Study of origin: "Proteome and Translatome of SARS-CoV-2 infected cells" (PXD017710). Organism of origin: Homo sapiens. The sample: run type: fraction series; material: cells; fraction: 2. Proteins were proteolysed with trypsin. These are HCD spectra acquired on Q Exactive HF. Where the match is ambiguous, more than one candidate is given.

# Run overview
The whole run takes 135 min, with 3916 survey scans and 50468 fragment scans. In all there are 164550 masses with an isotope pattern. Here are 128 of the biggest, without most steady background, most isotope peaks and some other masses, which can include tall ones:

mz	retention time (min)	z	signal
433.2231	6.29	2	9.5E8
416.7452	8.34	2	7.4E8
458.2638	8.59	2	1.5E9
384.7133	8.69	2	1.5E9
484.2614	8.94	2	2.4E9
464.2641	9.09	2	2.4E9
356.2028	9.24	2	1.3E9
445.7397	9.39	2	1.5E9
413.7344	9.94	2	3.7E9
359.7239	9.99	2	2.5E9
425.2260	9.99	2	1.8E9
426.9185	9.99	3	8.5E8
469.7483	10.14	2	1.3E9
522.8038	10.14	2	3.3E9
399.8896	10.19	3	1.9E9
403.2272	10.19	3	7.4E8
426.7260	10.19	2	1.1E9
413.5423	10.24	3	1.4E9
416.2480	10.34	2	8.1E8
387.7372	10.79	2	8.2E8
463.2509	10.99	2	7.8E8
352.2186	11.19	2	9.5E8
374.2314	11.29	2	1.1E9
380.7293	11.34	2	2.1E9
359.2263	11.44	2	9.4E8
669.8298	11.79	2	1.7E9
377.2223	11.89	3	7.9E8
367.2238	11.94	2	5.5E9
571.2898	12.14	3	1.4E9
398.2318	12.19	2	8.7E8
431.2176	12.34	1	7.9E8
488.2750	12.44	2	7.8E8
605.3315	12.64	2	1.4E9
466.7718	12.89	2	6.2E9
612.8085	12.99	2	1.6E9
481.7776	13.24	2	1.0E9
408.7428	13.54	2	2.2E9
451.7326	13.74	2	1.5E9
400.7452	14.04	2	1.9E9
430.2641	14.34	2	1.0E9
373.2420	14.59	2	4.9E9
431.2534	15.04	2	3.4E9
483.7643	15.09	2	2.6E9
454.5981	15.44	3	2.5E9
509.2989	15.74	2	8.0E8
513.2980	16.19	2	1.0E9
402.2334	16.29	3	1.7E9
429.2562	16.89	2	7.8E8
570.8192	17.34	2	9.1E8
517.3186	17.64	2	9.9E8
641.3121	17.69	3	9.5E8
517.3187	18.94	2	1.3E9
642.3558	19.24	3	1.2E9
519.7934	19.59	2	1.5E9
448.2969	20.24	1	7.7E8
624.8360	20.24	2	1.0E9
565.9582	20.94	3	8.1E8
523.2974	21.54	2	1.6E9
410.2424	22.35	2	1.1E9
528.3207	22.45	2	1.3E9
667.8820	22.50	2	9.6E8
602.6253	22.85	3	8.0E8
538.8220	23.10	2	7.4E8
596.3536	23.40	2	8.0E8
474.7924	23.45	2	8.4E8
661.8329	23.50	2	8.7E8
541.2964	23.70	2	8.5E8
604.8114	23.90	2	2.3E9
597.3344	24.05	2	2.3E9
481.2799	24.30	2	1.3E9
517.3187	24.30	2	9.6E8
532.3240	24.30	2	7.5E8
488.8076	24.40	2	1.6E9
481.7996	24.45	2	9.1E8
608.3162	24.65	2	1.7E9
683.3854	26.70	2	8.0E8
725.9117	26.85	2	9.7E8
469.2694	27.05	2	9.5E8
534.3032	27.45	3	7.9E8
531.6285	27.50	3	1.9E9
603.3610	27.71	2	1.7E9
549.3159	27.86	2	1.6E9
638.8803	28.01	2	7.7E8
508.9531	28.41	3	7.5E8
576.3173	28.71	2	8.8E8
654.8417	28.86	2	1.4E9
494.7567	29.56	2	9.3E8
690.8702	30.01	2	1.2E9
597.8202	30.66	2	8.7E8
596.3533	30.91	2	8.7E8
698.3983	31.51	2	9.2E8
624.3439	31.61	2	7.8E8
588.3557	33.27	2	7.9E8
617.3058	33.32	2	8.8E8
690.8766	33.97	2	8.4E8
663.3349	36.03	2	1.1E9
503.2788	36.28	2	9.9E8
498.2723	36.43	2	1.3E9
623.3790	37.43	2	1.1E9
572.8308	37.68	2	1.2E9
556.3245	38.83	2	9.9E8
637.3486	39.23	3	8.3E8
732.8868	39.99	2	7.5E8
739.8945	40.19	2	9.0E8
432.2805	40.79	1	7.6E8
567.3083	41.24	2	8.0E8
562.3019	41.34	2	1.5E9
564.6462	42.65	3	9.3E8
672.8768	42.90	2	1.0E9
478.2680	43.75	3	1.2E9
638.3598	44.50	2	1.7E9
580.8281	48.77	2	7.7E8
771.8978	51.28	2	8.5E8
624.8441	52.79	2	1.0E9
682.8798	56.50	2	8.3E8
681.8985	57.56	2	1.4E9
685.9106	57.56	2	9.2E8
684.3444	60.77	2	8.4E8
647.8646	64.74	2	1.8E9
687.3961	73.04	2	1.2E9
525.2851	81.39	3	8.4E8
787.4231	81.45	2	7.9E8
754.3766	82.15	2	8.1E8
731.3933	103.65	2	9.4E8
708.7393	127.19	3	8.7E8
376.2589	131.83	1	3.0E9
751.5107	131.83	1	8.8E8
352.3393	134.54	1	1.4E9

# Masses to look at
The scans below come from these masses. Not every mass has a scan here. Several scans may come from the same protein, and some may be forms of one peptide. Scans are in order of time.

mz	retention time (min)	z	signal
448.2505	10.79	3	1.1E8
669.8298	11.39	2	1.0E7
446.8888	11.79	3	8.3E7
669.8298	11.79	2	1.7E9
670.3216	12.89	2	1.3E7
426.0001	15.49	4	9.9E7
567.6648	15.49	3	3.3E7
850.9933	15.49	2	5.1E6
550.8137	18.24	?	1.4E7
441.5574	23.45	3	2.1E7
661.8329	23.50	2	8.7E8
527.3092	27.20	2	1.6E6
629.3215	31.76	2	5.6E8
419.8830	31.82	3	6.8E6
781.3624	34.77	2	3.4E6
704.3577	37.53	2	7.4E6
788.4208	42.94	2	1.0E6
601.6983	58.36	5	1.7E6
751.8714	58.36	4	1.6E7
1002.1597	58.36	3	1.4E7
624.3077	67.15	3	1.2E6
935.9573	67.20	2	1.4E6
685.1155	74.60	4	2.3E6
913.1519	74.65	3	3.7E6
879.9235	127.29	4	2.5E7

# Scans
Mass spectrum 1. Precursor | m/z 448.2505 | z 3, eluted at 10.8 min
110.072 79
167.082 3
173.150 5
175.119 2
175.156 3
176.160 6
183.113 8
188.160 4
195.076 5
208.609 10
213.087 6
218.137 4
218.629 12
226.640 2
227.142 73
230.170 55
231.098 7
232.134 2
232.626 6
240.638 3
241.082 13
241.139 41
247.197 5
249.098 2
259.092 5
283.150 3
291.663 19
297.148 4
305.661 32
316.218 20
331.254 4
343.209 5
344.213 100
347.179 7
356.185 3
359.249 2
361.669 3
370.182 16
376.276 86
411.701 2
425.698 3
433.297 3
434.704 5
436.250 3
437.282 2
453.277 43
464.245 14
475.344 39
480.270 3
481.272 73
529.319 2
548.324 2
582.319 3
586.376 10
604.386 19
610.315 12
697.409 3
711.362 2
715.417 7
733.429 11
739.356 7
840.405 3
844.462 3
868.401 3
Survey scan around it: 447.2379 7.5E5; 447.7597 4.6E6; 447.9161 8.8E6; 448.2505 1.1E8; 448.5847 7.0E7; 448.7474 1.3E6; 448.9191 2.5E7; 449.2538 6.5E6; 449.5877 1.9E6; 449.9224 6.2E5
Candidate peptides:
#1 (tmt)-NHEEEVK(tmt): 0.99
Fragment ions: immonium H at 110.07, tag ion at 230.17, int(EE-CO) at 231.10, b2-H2O++ at 232.13, b2-NH3++ at 232.63, int(EE-H2O) at 241.08, b2++ at 241.14, int(EE) at 259.09, b3-NH3++ at 297.15, b3++ at 305.66, a1 at 316.22, b1 at 344.21, y1-NH3 at 359.25, b4-NH3++ at 361.67, b4++ at 370.18, y1 at 376.28, b5-H2O++ at 425.70, b5++ at 434.70, a2 at 453.28, b2-NH3 at 464.25, y2 at 475.34, b2 at 481.27, a3 at 582.32, y3-H2O at 586.38, y3 at 604.39, b3 at 610.32, a4 at 711.36, y4-H2O at 715.42, y4 at 733.43, b4 at 739.36, a5 at 840.41, y5-H2O at 844.46, b5 at 868.40

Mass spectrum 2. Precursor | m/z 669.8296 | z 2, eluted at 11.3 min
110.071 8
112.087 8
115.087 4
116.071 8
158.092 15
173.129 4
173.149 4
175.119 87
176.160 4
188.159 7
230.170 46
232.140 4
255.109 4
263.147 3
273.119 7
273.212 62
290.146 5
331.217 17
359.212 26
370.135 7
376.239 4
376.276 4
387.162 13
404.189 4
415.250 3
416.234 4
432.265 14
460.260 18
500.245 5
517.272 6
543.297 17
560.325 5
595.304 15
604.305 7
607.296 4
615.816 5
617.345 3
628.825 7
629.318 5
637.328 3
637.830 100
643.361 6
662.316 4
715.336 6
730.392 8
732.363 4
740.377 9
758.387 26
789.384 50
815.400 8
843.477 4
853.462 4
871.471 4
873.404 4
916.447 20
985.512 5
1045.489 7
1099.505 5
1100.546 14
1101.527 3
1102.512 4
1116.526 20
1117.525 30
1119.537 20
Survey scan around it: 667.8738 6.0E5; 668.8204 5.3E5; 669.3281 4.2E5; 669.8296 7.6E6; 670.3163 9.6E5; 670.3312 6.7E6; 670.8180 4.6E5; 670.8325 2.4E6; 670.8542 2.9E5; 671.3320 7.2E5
Candidate peptides:
#1 (tmt)-ETM(ox)QSLNDR: 0.99
Fragment ions: immonium R-NH3 at 112.09, y1-NH3 at 158.09, y1 at 175.12, tag ion at 230.17, y2-NH3 at 273.12, y2 at 290.15, a1 at 331.22, b1 at 359.21, y3-NH3 at 387.16, y3 at 404.19, a2 at 432.27, b2 at 460.26, y4-NH3 at 500.25, y4 at 517.27, b3-CH4SO at 543.30, y5 at 604.31, b3 at 607.30, parent-CH4SO++ at 637.83, y6-NH3 at 715.34, y6 at 732.36, b5-CH4SO at 758.39, y7-CH4SO at 815.40, b6-CH4SO at 871.47, y8-CH4SO at 916.45, b7-CH4SO at 985.51, b8-CH4SO at 1100.55

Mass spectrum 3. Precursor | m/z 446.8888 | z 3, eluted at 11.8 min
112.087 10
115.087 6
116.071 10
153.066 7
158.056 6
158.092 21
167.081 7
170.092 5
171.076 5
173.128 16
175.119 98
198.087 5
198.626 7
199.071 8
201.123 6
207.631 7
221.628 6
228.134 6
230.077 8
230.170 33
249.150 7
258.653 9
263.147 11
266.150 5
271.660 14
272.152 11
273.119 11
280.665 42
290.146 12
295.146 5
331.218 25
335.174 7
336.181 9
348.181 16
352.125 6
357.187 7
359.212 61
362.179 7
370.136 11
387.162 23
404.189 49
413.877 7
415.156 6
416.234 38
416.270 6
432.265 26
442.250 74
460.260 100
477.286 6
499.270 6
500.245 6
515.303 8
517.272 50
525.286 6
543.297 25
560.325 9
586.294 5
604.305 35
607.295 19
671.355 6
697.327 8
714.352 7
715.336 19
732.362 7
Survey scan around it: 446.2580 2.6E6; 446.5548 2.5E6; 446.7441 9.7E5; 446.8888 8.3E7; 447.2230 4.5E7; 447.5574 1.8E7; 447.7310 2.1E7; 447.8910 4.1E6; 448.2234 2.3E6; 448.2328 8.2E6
Same neutral mass as scan 2, in a different charge state. Recurring here: scan 2's b2, b3, y1, y2, y3, y4, y5 and y6.
Candidate peptides:
#1 (tmt)-ETM(ox)QSLNDR: 0.99
Fragment ions: immonium R-NH3 at 112.09, y1-NH3 at 158.09, int(SL-CO) at 173.13, y1 at 175.12, int(SL) at 201.12, int(LN) at 228.13, int(ND) at 230.08, tag ion at 230.17, y2-NH3 at 273.12, y2 at 290.15, a1 at 331.22, b1 at 359.21, y3-NH3 at 387.16, y3 at 404.19, a2 at 432.27, b2-H2O at 442.25, b2 at 460.26, y4-NH3 at 500.25, y4 at 517.27, b3-CH4SO at 543.30, y5-H2O at 586.29, y5 at 604.31, b3 at 607.30, b4-CH4SO at 671.36, y6-H2O at 714.35, y6-NH3 at 715.34, y6 at 732.36

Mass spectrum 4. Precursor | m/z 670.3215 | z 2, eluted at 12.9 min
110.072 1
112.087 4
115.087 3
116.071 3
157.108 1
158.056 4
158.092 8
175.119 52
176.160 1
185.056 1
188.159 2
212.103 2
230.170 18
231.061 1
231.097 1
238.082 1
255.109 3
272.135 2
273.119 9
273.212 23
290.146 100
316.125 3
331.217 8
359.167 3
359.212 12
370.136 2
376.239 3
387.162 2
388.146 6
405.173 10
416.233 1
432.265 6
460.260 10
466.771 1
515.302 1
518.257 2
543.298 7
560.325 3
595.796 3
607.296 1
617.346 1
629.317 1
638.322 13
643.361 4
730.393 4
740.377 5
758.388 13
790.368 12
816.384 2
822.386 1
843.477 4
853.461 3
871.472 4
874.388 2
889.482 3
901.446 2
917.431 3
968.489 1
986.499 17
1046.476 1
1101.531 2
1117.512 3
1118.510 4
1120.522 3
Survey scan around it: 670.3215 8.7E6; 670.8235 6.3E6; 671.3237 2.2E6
Compared with scan 2, this peptide measures about 0.98 Da heavier. Recurring here: scan 2's b1, b2, b3, y1 and y2. Moved by the same mass: scan 2's y3 to 405.17, y4 to 518.26.
Candidate peptides:
#1 (tmt)-ETM(ox)QSLN(deam)DR: 0.99
Fragment ions: immonium R-NH3 at 112.09, y1-H2O at 157.11, y1-NH3 at 158.09, y1 at 175.12, tag ion at 230.17, int(N(deam)D) at 231.06, y2-H2O at 272.14, y2-NH3 at 273.12, y2 at 290.15, a1 at 331.22, b1 at 359.21, y3-H2O at 387.16, y3-NH3 at 388.15, y3 at 405.17, a2 at 432.27, b2 at 460.26, y4 at 518.26, b3-CH4SO at 543.30, b3 at 607.30, parent-CH4SO++ at 638.32, b5-CH4SO at 758.39, y7-CH4SO at 816.38, b5 at 822.39, b6-CH4SO at 871.47, y8-CH4SO at 917.43, b7-CH4SO at 986.50, b8-CH4SO at 1101.53

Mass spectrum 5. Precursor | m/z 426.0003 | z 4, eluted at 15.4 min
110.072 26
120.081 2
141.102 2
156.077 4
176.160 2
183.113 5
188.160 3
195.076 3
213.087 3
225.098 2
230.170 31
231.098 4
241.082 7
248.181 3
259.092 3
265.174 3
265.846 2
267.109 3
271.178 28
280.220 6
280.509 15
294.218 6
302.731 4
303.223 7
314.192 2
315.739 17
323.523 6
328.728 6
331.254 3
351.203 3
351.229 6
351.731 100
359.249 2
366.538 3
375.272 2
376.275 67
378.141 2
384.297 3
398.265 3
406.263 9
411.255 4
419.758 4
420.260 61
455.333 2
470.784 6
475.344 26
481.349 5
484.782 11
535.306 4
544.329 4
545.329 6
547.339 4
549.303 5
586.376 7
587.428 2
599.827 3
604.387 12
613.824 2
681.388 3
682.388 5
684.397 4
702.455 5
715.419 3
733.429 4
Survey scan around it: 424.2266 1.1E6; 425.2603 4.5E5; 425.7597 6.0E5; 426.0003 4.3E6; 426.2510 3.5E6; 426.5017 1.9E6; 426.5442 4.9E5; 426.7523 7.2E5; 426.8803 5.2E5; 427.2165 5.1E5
Against scan 1, the neutral mass is about 358.24 Da heavier. Recurring here: scan 1's y1, y2, y3 and y4. Moved by the same mass, divided by the ion's charge: scan 1's b1 to 702.46 (b2 here), b2++ to 420.26 (b3++ here), b3++ to 484.78 (b4++ here), b4++ to 549.30 (b5++ here), b5++ to 613.82 (b6++ here).
Candidate peptides:
#1 (tmt)-K(tmt)N(deam)HEEEVK(tmt): 0.99
Fragment ions: immonium H at 110.07, tag ion at 230.17, int(EE-CO) at 231.10, int(EE-H2O) at 241.08, int(EE) at 259.09, int(HE) at 267.11, b3+++ at 280.51, b1++ at 294.22, b4+++ at 323.52, b2++ at 351.73, y1-NH3 at 359.25, b5+++ at 366.54, y1 at 376.28, b3-H2O++ at 411.26, b3++ at 420.26, y2 at 475.34, b4++ at 484.78, b5++ at 549.30, y3-H2O at 586.38, b1 at 587.43, y3 at 604.39, b6++ at 613.82, b2 at 702.46, y4-H2O at 715.42, y4 at 733.43

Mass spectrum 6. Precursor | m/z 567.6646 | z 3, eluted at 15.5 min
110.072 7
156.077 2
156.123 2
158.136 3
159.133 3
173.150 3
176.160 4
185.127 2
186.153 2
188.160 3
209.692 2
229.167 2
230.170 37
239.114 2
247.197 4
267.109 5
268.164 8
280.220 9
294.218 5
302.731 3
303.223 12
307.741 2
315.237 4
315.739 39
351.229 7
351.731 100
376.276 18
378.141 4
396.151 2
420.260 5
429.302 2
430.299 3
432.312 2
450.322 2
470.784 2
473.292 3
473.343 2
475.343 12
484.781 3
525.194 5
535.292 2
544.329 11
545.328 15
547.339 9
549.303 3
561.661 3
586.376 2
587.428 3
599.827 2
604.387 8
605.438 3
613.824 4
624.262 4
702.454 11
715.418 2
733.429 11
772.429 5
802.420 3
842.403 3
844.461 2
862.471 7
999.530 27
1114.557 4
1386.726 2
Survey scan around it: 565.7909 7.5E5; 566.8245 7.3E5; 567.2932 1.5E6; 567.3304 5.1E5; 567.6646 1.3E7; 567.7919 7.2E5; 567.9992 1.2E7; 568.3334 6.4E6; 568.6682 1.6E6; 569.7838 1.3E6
The same neutral mass as scan 5, at another charge and at about the same time. Recurring here: that scan's b3++, b4++, b5++, b6++, y1, y2, y3 and y4.
Candidate peptides:
#1 (tmt)-K(tmt)N(deam)HEEEVK(tmt): 0.99
Fragment ions: immonium H at 110.07, tag ion at 230.17, int(HE-CO) at 239.11, int(HE) at 267.11, b1++ at 294.22, b2++ at 351.73, y1 at 376.28, int(HEE-H2O) at 378.14, int(HEE) at 396.15, b3++ at 420.26, y2 at 475.34, b4++ at 484.78, int(HEEE) at 525.19, b5++ at 549.30, parent-H2O+++ at 561.66, y3-H2O at 586.38, b1 at 587.43, y3 at 604.39, b6++ at 613.82, b2 at 702.45, y4-H2O at 715.42, y4 at 733.43, y5-H2O at 844.46, y5 at 862.47, y6 at 999.53, y7 at 1114.56

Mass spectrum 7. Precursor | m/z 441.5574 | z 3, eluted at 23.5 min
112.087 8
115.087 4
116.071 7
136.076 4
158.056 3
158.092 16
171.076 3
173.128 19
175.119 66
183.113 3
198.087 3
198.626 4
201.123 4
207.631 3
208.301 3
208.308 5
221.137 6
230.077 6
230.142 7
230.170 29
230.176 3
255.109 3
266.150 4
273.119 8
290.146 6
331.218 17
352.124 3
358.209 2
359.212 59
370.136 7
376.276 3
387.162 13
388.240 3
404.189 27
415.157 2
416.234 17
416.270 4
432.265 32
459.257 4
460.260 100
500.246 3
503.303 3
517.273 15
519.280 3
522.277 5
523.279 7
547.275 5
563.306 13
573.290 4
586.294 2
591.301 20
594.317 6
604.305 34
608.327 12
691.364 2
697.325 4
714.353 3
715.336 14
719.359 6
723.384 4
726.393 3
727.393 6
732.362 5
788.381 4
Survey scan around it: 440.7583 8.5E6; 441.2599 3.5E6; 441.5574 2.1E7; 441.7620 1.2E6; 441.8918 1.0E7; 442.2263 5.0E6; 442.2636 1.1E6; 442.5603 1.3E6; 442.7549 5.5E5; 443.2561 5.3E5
Compared with scan 3, the neutral mass is about 15.99 Da lighter. Recurring here: that scan's b1, b2, y1, y2, y3, y4, y5 and y6. Shifted by that mass: scan 3's b3 to 591.30.
Candidate peptides:
#1 (tmt)-ETMQSLNDR: 0.99
Fragment ions: immonium R-NH3 at 112.09, y1-NH3 at 158.09, int(SL-CO) at 173.13, y1 at 175.12, int(SL-H2O) at 183.11, int(SL) at 201.12, int(ND) at 230.08, tag ion at 230.17, y2-NH3 at 273.12, y2 at 290.15, a1 at 331.22, b1 at 359.21, y3-NH3 at 387.16, y3 at 404.19, a2 at 432.27, b2 at 460.26, y4-NH3 at 500.25, y4 at 517.27, a3 at 563.31, b3-H2O at 573.29, y5-H2O at 586.29, b3 at 591.30, y5 at 604.31, a4 at 691.36, y6-H2O at 714.35, y6-NH3 at 715.34, b4 at 719.36, y6 at 732.36, b5-H2O at 788.38

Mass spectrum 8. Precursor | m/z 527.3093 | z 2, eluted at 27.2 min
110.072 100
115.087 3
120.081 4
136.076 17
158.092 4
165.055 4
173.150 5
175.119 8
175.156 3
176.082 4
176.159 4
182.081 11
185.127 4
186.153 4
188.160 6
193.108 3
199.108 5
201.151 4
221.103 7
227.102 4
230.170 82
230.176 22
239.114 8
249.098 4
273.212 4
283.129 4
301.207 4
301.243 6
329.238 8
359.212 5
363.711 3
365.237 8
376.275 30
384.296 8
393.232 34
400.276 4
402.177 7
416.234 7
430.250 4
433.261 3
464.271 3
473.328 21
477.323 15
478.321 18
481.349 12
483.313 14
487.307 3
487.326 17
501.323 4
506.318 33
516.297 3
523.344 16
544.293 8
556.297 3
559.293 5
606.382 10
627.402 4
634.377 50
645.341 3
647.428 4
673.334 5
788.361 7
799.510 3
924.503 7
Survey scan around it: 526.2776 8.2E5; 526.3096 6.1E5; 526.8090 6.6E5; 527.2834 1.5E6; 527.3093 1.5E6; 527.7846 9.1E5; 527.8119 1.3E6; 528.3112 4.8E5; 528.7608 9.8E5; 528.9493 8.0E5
Candidate peptides: none found

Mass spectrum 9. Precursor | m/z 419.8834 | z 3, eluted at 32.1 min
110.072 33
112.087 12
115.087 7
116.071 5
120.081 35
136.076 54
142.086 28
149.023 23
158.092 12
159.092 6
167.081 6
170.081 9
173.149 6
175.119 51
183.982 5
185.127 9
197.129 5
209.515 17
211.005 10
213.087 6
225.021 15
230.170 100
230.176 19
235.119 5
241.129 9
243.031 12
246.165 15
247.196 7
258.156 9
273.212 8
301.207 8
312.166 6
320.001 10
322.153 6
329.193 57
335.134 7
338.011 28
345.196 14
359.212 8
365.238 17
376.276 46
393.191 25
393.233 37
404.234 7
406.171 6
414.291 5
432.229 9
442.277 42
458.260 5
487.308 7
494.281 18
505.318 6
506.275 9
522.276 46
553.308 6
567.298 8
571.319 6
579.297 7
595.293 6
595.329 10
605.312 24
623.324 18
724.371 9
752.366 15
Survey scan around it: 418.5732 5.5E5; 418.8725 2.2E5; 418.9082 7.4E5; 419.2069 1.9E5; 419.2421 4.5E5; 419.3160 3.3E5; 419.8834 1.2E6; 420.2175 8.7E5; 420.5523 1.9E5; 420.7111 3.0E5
Candidate peptides:
#1 (tmt)-YETELAM(ox)R: 0.99
Fragment ions: immonium R-NH3 at 112.09, immonium Y at 136.08, y1-NH3 at 158.09, y1 at 175.12, tag ion at 230.17, y2-CH4SO at 258.16, y2 at 322.15, y3-CH4SO at 329.19, a1 at 365.24, y3 at 393.19, b1 at 393.23, y4-CH4SO at 442.28, a2 at 494.28, y4 at 506.28, b2 at 522.28, y5-CH4SO at 571.32, a3 at 595.33, b3-H2O at 605.31, b3 at 623.32, a4 at 724.37, b4 at 752.37

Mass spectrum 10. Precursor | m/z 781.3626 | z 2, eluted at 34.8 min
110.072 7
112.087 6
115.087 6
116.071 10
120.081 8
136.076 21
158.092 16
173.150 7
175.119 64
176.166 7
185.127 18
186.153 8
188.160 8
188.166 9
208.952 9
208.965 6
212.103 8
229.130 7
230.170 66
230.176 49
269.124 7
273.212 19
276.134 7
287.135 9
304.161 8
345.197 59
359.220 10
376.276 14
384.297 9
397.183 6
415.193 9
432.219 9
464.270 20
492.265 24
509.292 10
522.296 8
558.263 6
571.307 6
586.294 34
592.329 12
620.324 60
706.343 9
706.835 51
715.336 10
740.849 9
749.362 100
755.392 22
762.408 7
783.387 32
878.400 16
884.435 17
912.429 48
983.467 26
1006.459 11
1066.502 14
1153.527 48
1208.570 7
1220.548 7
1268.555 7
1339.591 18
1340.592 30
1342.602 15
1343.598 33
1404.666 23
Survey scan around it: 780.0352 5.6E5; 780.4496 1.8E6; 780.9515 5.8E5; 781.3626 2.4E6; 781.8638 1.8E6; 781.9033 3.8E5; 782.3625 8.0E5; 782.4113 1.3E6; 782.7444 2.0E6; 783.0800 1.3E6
Candidate peptides:
#1 (tmt)-DFQYEAM(ox)QER: 0.99
Fragment ions: immonium R-NH3 at 112.09, immonium F at 120.08, immonium Y at 136.08, y1-NH3 at 158.09, y1 at 175.12, tag ion at 230.17, y2-NH3 at 287.14, y2 at 304.16, b1 at 345.20, y3-NH3 at 415.19, y3 at 432.22, a2 at 464.27, b2 at 492.27, y5-CH4SO at 586.29, a3 at 592.33, b3 at 620.32, y6-CH4SO at 715.34, parent-CH4SO++ at 749.36, a4 at 755.39, b4 at 783.39, y7-CH4SO at 878.40, a5 at 884.44, b5 at 912.43, b6 at 983.47, y8-CH4SO at 1006.46, b7-CH4SO at 1066.50, y9-CH4SO at 1153.53

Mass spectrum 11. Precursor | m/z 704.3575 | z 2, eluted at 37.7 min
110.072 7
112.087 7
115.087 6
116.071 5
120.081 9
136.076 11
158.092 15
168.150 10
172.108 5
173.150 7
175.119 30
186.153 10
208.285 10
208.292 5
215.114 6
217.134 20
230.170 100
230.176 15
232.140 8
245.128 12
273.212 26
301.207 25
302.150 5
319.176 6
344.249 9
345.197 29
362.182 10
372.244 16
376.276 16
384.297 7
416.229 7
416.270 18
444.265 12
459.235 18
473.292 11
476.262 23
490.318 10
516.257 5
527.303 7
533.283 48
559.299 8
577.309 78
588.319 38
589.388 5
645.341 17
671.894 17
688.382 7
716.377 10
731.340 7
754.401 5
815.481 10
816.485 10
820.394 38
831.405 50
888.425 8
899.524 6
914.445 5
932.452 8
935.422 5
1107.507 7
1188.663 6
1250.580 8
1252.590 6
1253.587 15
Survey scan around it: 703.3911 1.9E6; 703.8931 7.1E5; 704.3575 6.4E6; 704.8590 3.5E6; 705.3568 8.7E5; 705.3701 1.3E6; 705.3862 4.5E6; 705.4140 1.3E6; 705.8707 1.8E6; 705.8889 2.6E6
Candidate peptides:
#1 (tmt)-AATDGADTPFGR: 0.99
Fragment ions: immonium R-NH3 at 112.09, immonium F at 120.08, y1-NH3 at 158.09, y1 at 175.12, y2-NH3 at 215.11, int(PF-CO) at 217.13, tag ion at 230.17, y2 at 232.14, int(PF) at 245.13, a1 at 273.21, b1 at 301.21, int(PFG) at 302.15, a2 at 344.25, y3-NH3 at 362.18, b2 at 372.24, y4-NH3 at 459.24, b3 at 473.29, y4 at 476.26, y5-H2O at 559.30, y5 at 577.31, b4 at 588.32, b5 at 645.34, a6 at 688.38, b6 at 716.38, y8 at 820.39, b7 at 831.41, b8-H2O at 914.45, b8 at 932.45, y9 at 935.42, y11 at 1107.51

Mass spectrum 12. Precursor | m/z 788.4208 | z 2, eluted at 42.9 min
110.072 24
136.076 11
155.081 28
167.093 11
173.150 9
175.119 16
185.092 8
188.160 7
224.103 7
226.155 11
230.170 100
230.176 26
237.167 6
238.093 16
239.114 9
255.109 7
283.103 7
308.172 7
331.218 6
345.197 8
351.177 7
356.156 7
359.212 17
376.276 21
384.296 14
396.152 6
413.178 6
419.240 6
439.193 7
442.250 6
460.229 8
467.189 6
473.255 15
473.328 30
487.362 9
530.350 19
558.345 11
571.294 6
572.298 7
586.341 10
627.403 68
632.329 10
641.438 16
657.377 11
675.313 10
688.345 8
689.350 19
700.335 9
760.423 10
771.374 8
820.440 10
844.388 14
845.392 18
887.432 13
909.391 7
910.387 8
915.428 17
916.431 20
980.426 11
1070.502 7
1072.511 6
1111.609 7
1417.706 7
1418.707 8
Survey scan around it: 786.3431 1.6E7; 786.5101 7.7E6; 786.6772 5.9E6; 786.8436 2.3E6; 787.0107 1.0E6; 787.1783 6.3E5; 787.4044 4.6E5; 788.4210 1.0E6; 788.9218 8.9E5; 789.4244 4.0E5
Candidate peptides:
#1 (tmt)-ENIAYLTHTER: 0.99
Fragment ions: immonium H at 110.07, immonium Y at 136.08, y1 at 175.12, tag ion at 230.17, a1 at 331.22, b1 at 359.21, b2 at 473.26, a3 at 558.35, b3 at 586.34, b4 at 657.38, b5 at 820.44

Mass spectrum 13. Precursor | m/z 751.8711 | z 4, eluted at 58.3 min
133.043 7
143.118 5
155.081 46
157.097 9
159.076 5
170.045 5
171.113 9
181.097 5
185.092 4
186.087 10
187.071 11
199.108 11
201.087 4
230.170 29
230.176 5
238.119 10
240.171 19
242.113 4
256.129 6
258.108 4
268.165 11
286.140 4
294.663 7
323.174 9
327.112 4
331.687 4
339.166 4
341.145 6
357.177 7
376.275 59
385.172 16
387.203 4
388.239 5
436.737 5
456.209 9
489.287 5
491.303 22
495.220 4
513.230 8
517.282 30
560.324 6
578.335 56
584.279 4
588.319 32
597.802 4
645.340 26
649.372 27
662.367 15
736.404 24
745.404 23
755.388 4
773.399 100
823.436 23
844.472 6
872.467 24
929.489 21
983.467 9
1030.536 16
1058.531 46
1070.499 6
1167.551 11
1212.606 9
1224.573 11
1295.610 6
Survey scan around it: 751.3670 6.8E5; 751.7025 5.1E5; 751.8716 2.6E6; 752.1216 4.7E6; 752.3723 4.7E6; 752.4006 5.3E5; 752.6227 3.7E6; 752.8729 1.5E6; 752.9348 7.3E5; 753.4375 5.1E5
Candidate peptides:
#1 (tmt)-GTEAGQVGEPGIPTGEAGPSC(cam)SSASDK(tmt): 0.99
Fragment ions: immonium C(cam) at 133.04, int(GI-CO) at 143.12, int(PG) at 155.08, int(VG) at 157.10, int(TG) at 159.08, int(GI) at 171.11, int(PT-H2O) at 181.10, int(PS) at 185.09, int(GQ) at 186.09, int(GE) at 187.07, int(PT) at 199.11, int(EA) at 201.09, tag ion at 230.17, int(PTG-H2O) at 238.12, int(GPS) at 242.11, int(PTG) at 256.13, int(EAG) at 258.11, int(PGI) at 268.17, int(VGE) at 286.14, int(GEPG) at 341.15, y1 at 376.28, int(PTGE) at 385.17, b2 at 388.24, int(PTGEA) at 456.21, a3 at 489.29, y2 at 491.30, int(PTGEAG) at 513.23, b3 at 517.28, y3-H2O at 560.32, y3 at 578.34, y9++ at 584.28, b4 at 588.32, b5 at 645.34, y4 at 649.37, y5 at 736.40, a6 at 745.40, b6-H2O at 755.39, b6 at 773.40, y6 at 823.44, a7 at 844.47, b7 at 872.47, b8 at 929.49, y7 at 983.47, a9 at 1030.54, b9 at 1058.53, y8 at 1070.50, y9 at 1167.55, b11 at 1212.61, y10 at 1224.57, y11 at 1295.61

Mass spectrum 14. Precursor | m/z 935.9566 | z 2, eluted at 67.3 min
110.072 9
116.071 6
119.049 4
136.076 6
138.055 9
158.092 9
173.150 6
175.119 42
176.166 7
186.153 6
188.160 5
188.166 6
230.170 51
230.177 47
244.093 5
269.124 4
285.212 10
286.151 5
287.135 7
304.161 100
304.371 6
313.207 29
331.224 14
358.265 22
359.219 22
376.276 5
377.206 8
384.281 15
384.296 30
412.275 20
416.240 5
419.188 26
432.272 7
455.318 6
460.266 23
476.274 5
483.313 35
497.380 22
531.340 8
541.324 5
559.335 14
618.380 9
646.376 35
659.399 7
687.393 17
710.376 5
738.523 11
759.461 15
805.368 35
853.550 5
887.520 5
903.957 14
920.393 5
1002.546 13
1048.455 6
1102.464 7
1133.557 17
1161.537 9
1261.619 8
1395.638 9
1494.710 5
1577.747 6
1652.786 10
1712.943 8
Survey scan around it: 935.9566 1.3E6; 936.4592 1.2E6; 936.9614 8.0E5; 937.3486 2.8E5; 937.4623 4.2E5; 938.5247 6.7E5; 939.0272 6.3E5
Candidate peptides:
#1 (tmt)-M(ox)VAYLQDSALDDER: 0.99
Fragment ions: immonium Y at 136.08, y1-NH3 at 158.09, y1 at 175.12, tag ion at 230.17, y2-H2O at 286.15, y2-NH3 at 287.14, y2 at 304.16, b1 at 377.21, b2-CH4SO at 412.28, y3 at 419.19, b2 at 476.27, b3-CH4SO at 483.31, b4-CH4SO at 646.38, b4 at 710.38, b5-CH4SO at 759.46, y7 at 805.37, b6-CH4SO at 887.52, parent-CH4SO++ at 903.96, y8 at 920.39, b7-CH4SO at 1002.55, y9 at 1048.46, y10 at 1161.54, y12 at 1395.64, y13 at 1494.71

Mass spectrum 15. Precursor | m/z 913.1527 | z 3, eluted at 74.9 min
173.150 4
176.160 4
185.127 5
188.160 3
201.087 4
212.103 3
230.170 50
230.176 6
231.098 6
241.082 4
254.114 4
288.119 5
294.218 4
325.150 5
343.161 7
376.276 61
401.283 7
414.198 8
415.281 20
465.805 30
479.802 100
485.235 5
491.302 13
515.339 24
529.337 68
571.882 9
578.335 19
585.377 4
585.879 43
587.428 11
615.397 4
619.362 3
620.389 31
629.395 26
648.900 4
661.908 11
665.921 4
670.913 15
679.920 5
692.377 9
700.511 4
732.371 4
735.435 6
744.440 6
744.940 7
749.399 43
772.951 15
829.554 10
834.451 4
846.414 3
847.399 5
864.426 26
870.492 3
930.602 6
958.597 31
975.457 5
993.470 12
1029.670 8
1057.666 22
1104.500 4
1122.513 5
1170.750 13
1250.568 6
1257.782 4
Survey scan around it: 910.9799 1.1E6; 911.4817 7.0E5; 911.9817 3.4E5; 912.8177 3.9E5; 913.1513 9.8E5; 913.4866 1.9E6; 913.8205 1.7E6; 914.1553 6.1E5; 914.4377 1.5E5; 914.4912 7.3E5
Candidate peptides:
#1 (tmt)-K(tmt)LEEVLSTEGAEEN(deam)GNSDK(tmt): 0.99
Fragment ions: int(AE) at 201.09, tag ion at 230.17, int(TE) at 231.10, int(TEG) at 288.12, b1++ at 294.22, y1 at 376.28, b3++ at 415.28, b4++ at 479.80, y2 at 491.30, b5++ at 529.34, y3 at 578.34, b6++ at 585.88, b1 at 587.43, b7-H2O++ at 620.39, b7++ at 629.40, b8-H2O++ at 670.91, b8++ at 679.92, y4 at 692.38, b2 at 700.51, y5-NH3 at 732.37, b9-H2O++ at 735.44, b9++ at 744.44, b9++ iso1 at 744.94, y5 at 749.40, b10++ at 772.95, b3 at 829.55, y6-H2O at 846.41, y6-NH3 at 847.40, y6 at 864.43, a4 at 930.60, b4 at 958.60, y7-H2O at 975.46, y7 at 993.47, a5 at 1029.67, b5 at 1057.67, y8-H2O at 1104.50, y8 at 1122.51, b6 at 1170.75, y10 at 1250.57, b7 at 1257.78

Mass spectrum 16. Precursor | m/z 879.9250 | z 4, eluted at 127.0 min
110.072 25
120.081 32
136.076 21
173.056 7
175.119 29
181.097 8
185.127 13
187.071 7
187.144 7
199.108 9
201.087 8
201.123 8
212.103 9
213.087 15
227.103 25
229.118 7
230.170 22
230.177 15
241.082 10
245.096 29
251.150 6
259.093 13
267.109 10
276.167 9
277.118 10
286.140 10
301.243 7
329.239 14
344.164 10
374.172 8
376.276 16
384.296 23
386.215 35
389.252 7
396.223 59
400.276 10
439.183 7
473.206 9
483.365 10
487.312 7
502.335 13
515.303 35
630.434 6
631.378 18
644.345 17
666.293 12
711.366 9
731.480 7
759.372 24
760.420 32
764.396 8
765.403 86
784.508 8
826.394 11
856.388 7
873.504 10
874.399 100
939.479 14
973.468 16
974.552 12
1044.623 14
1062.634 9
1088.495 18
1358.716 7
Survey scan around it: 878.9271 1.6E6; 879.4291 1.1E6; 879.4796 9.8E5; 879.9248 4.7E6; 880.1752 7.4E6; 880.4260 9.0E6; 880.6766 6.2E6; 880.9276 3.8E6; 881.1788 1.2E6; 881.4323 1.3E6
Candidate peptides:
#1 (tmt)-VADEDDVDNEEAALLHEEATM(ox)TIEELLTR: 0.99
Fragment ions: immonium H at 110.07, y1 at 175.12, tag ion at 230.17, y2 at 276.17, a1 at 301.24, b1 at 329.24, y3 at 389.25, b2 at 400.28, a3 at 487.31, y4 at 502.34, b3 at 515.30, y5 at 631.38, b4 at 644.35, b5 at 759.37, y6 at 760.42, b6-H2O at 856.39, y7 at 873.50, b6 at 874.40, b7 at 973.47, y8 at 974.55, b8 at 1088.50, y12-CH4SO at 1358.72

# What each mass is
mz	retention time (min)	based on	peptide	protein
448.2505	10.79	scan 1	(tmt)-NHEEEVK(tmt)	KRT18 (or a close relative)
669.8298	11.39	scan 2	(tmt)-ETM(ox)QSLNDR	KRT18 (or a close relative)
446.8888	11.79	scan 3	(tmt)-ETM(ox)QSLNDR	KRT18 (or a close relative)
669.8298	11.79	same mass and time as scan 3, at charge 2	(tmt)-ETM(ox)QSLNDR	KRT18 (or a close relative)
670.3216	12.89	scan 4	(tmt)-ETM(ox)QSLN(deam)DR	KRT18 (or a close relative)
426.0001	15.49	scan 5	(tmt)-K(tmt)N(deam)HEEEVK(tmt)	KRT18 (or a close relative)
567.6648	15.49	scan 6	(tmt)-K(tmt)N(deam)HEEEVK(tmt)	KRT18 (or a close relative)
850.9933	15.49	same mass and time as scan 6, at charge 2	(tmt)-K(tmt)N(deam)HEEEVK(tmt)	KRT18 (or a close relative)
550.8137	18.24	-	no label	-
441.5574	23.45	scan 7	(tmt)-ETMQSLNDR	KRT18 (or a close relative)
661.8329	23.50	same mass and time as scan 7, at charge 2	(tmt)-ETMQSLNDR	KRT18 (or a close relative)
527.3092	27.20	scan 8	no label	-
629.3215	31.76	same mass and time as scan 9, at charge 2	(tmt)-YETELAM(ox)R	KRT18 (or a close relative)
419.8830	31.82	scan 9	(tmt)-YETELAM(ox)R	KRT18 (or a close relative)
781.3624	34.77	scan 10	(tmt)-DFQYEAM(ox)QER	TFIP11
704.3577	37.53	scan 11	(tmt)-AATDGADTPFGR	PPP1R13L
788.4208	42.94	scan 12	(tmt)-ENIAYLTHTER	TFIP11
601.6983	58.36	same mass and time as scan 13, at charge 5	(tmt)-GTEAGQVGEPGIPTGEAGPSC(cam)SSASDK(tmt)	PPM1G
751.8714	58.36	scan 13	(tmt)-GTEAGQVGEPGIPTGEAGPSC(cam)SSASDK(tmt)	PPM1G
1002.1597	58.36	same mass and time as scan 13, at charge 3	(tmt)-GTEAGQVGEPGIPTGEAGPSC(cam)SSASDK(tmt)	PPM1G
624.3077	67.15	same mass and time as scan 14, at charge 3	(tmt)-M(ox)VAYLQDSALDDER	GIGYF2
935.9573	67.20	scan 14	(tmt)-M(ox)VAYLQDSALDDER	GIGYF2
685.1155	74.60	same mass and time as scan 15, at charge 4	(tmt)-K(tmt)LEEVLSTEGAEEN(deam)GNSDK(tmt)	PPM1G
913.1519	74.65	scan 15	(tmt)-K(tmt)LEEVLSTEGAEEN(deam)GNSDK(tmt)	PPM1G
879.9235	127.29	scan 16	(tmt)-VADEDDVDNEEAALLHEEATM(ox)TIEELLTR	PPM1G

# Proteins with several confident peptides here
- Scans 1, 2, 3, 4, 5, 6, 7 and 9: 4 peptides of Keratin, type I cytoskeletal 18 (KRT18, P05783). These scans cover residues 82-90, 168-175 and 215-222 of its 430 residues. 1 of the peptides could also come from a close relative.
- Scans 10 and 12: 2 peptides of Tuftelin-interacting protein 11 (TFIP11, Q9UBB9). These scans cover residues 729-739 and 742-751 of its 837 residues.
- Scans 13, 15 and 16: 3 peptides of Protein phosphatase 1G (PPM1G, O15355). These scans cover residues 131-159, 221-247 and 521-539 of its 546 residues.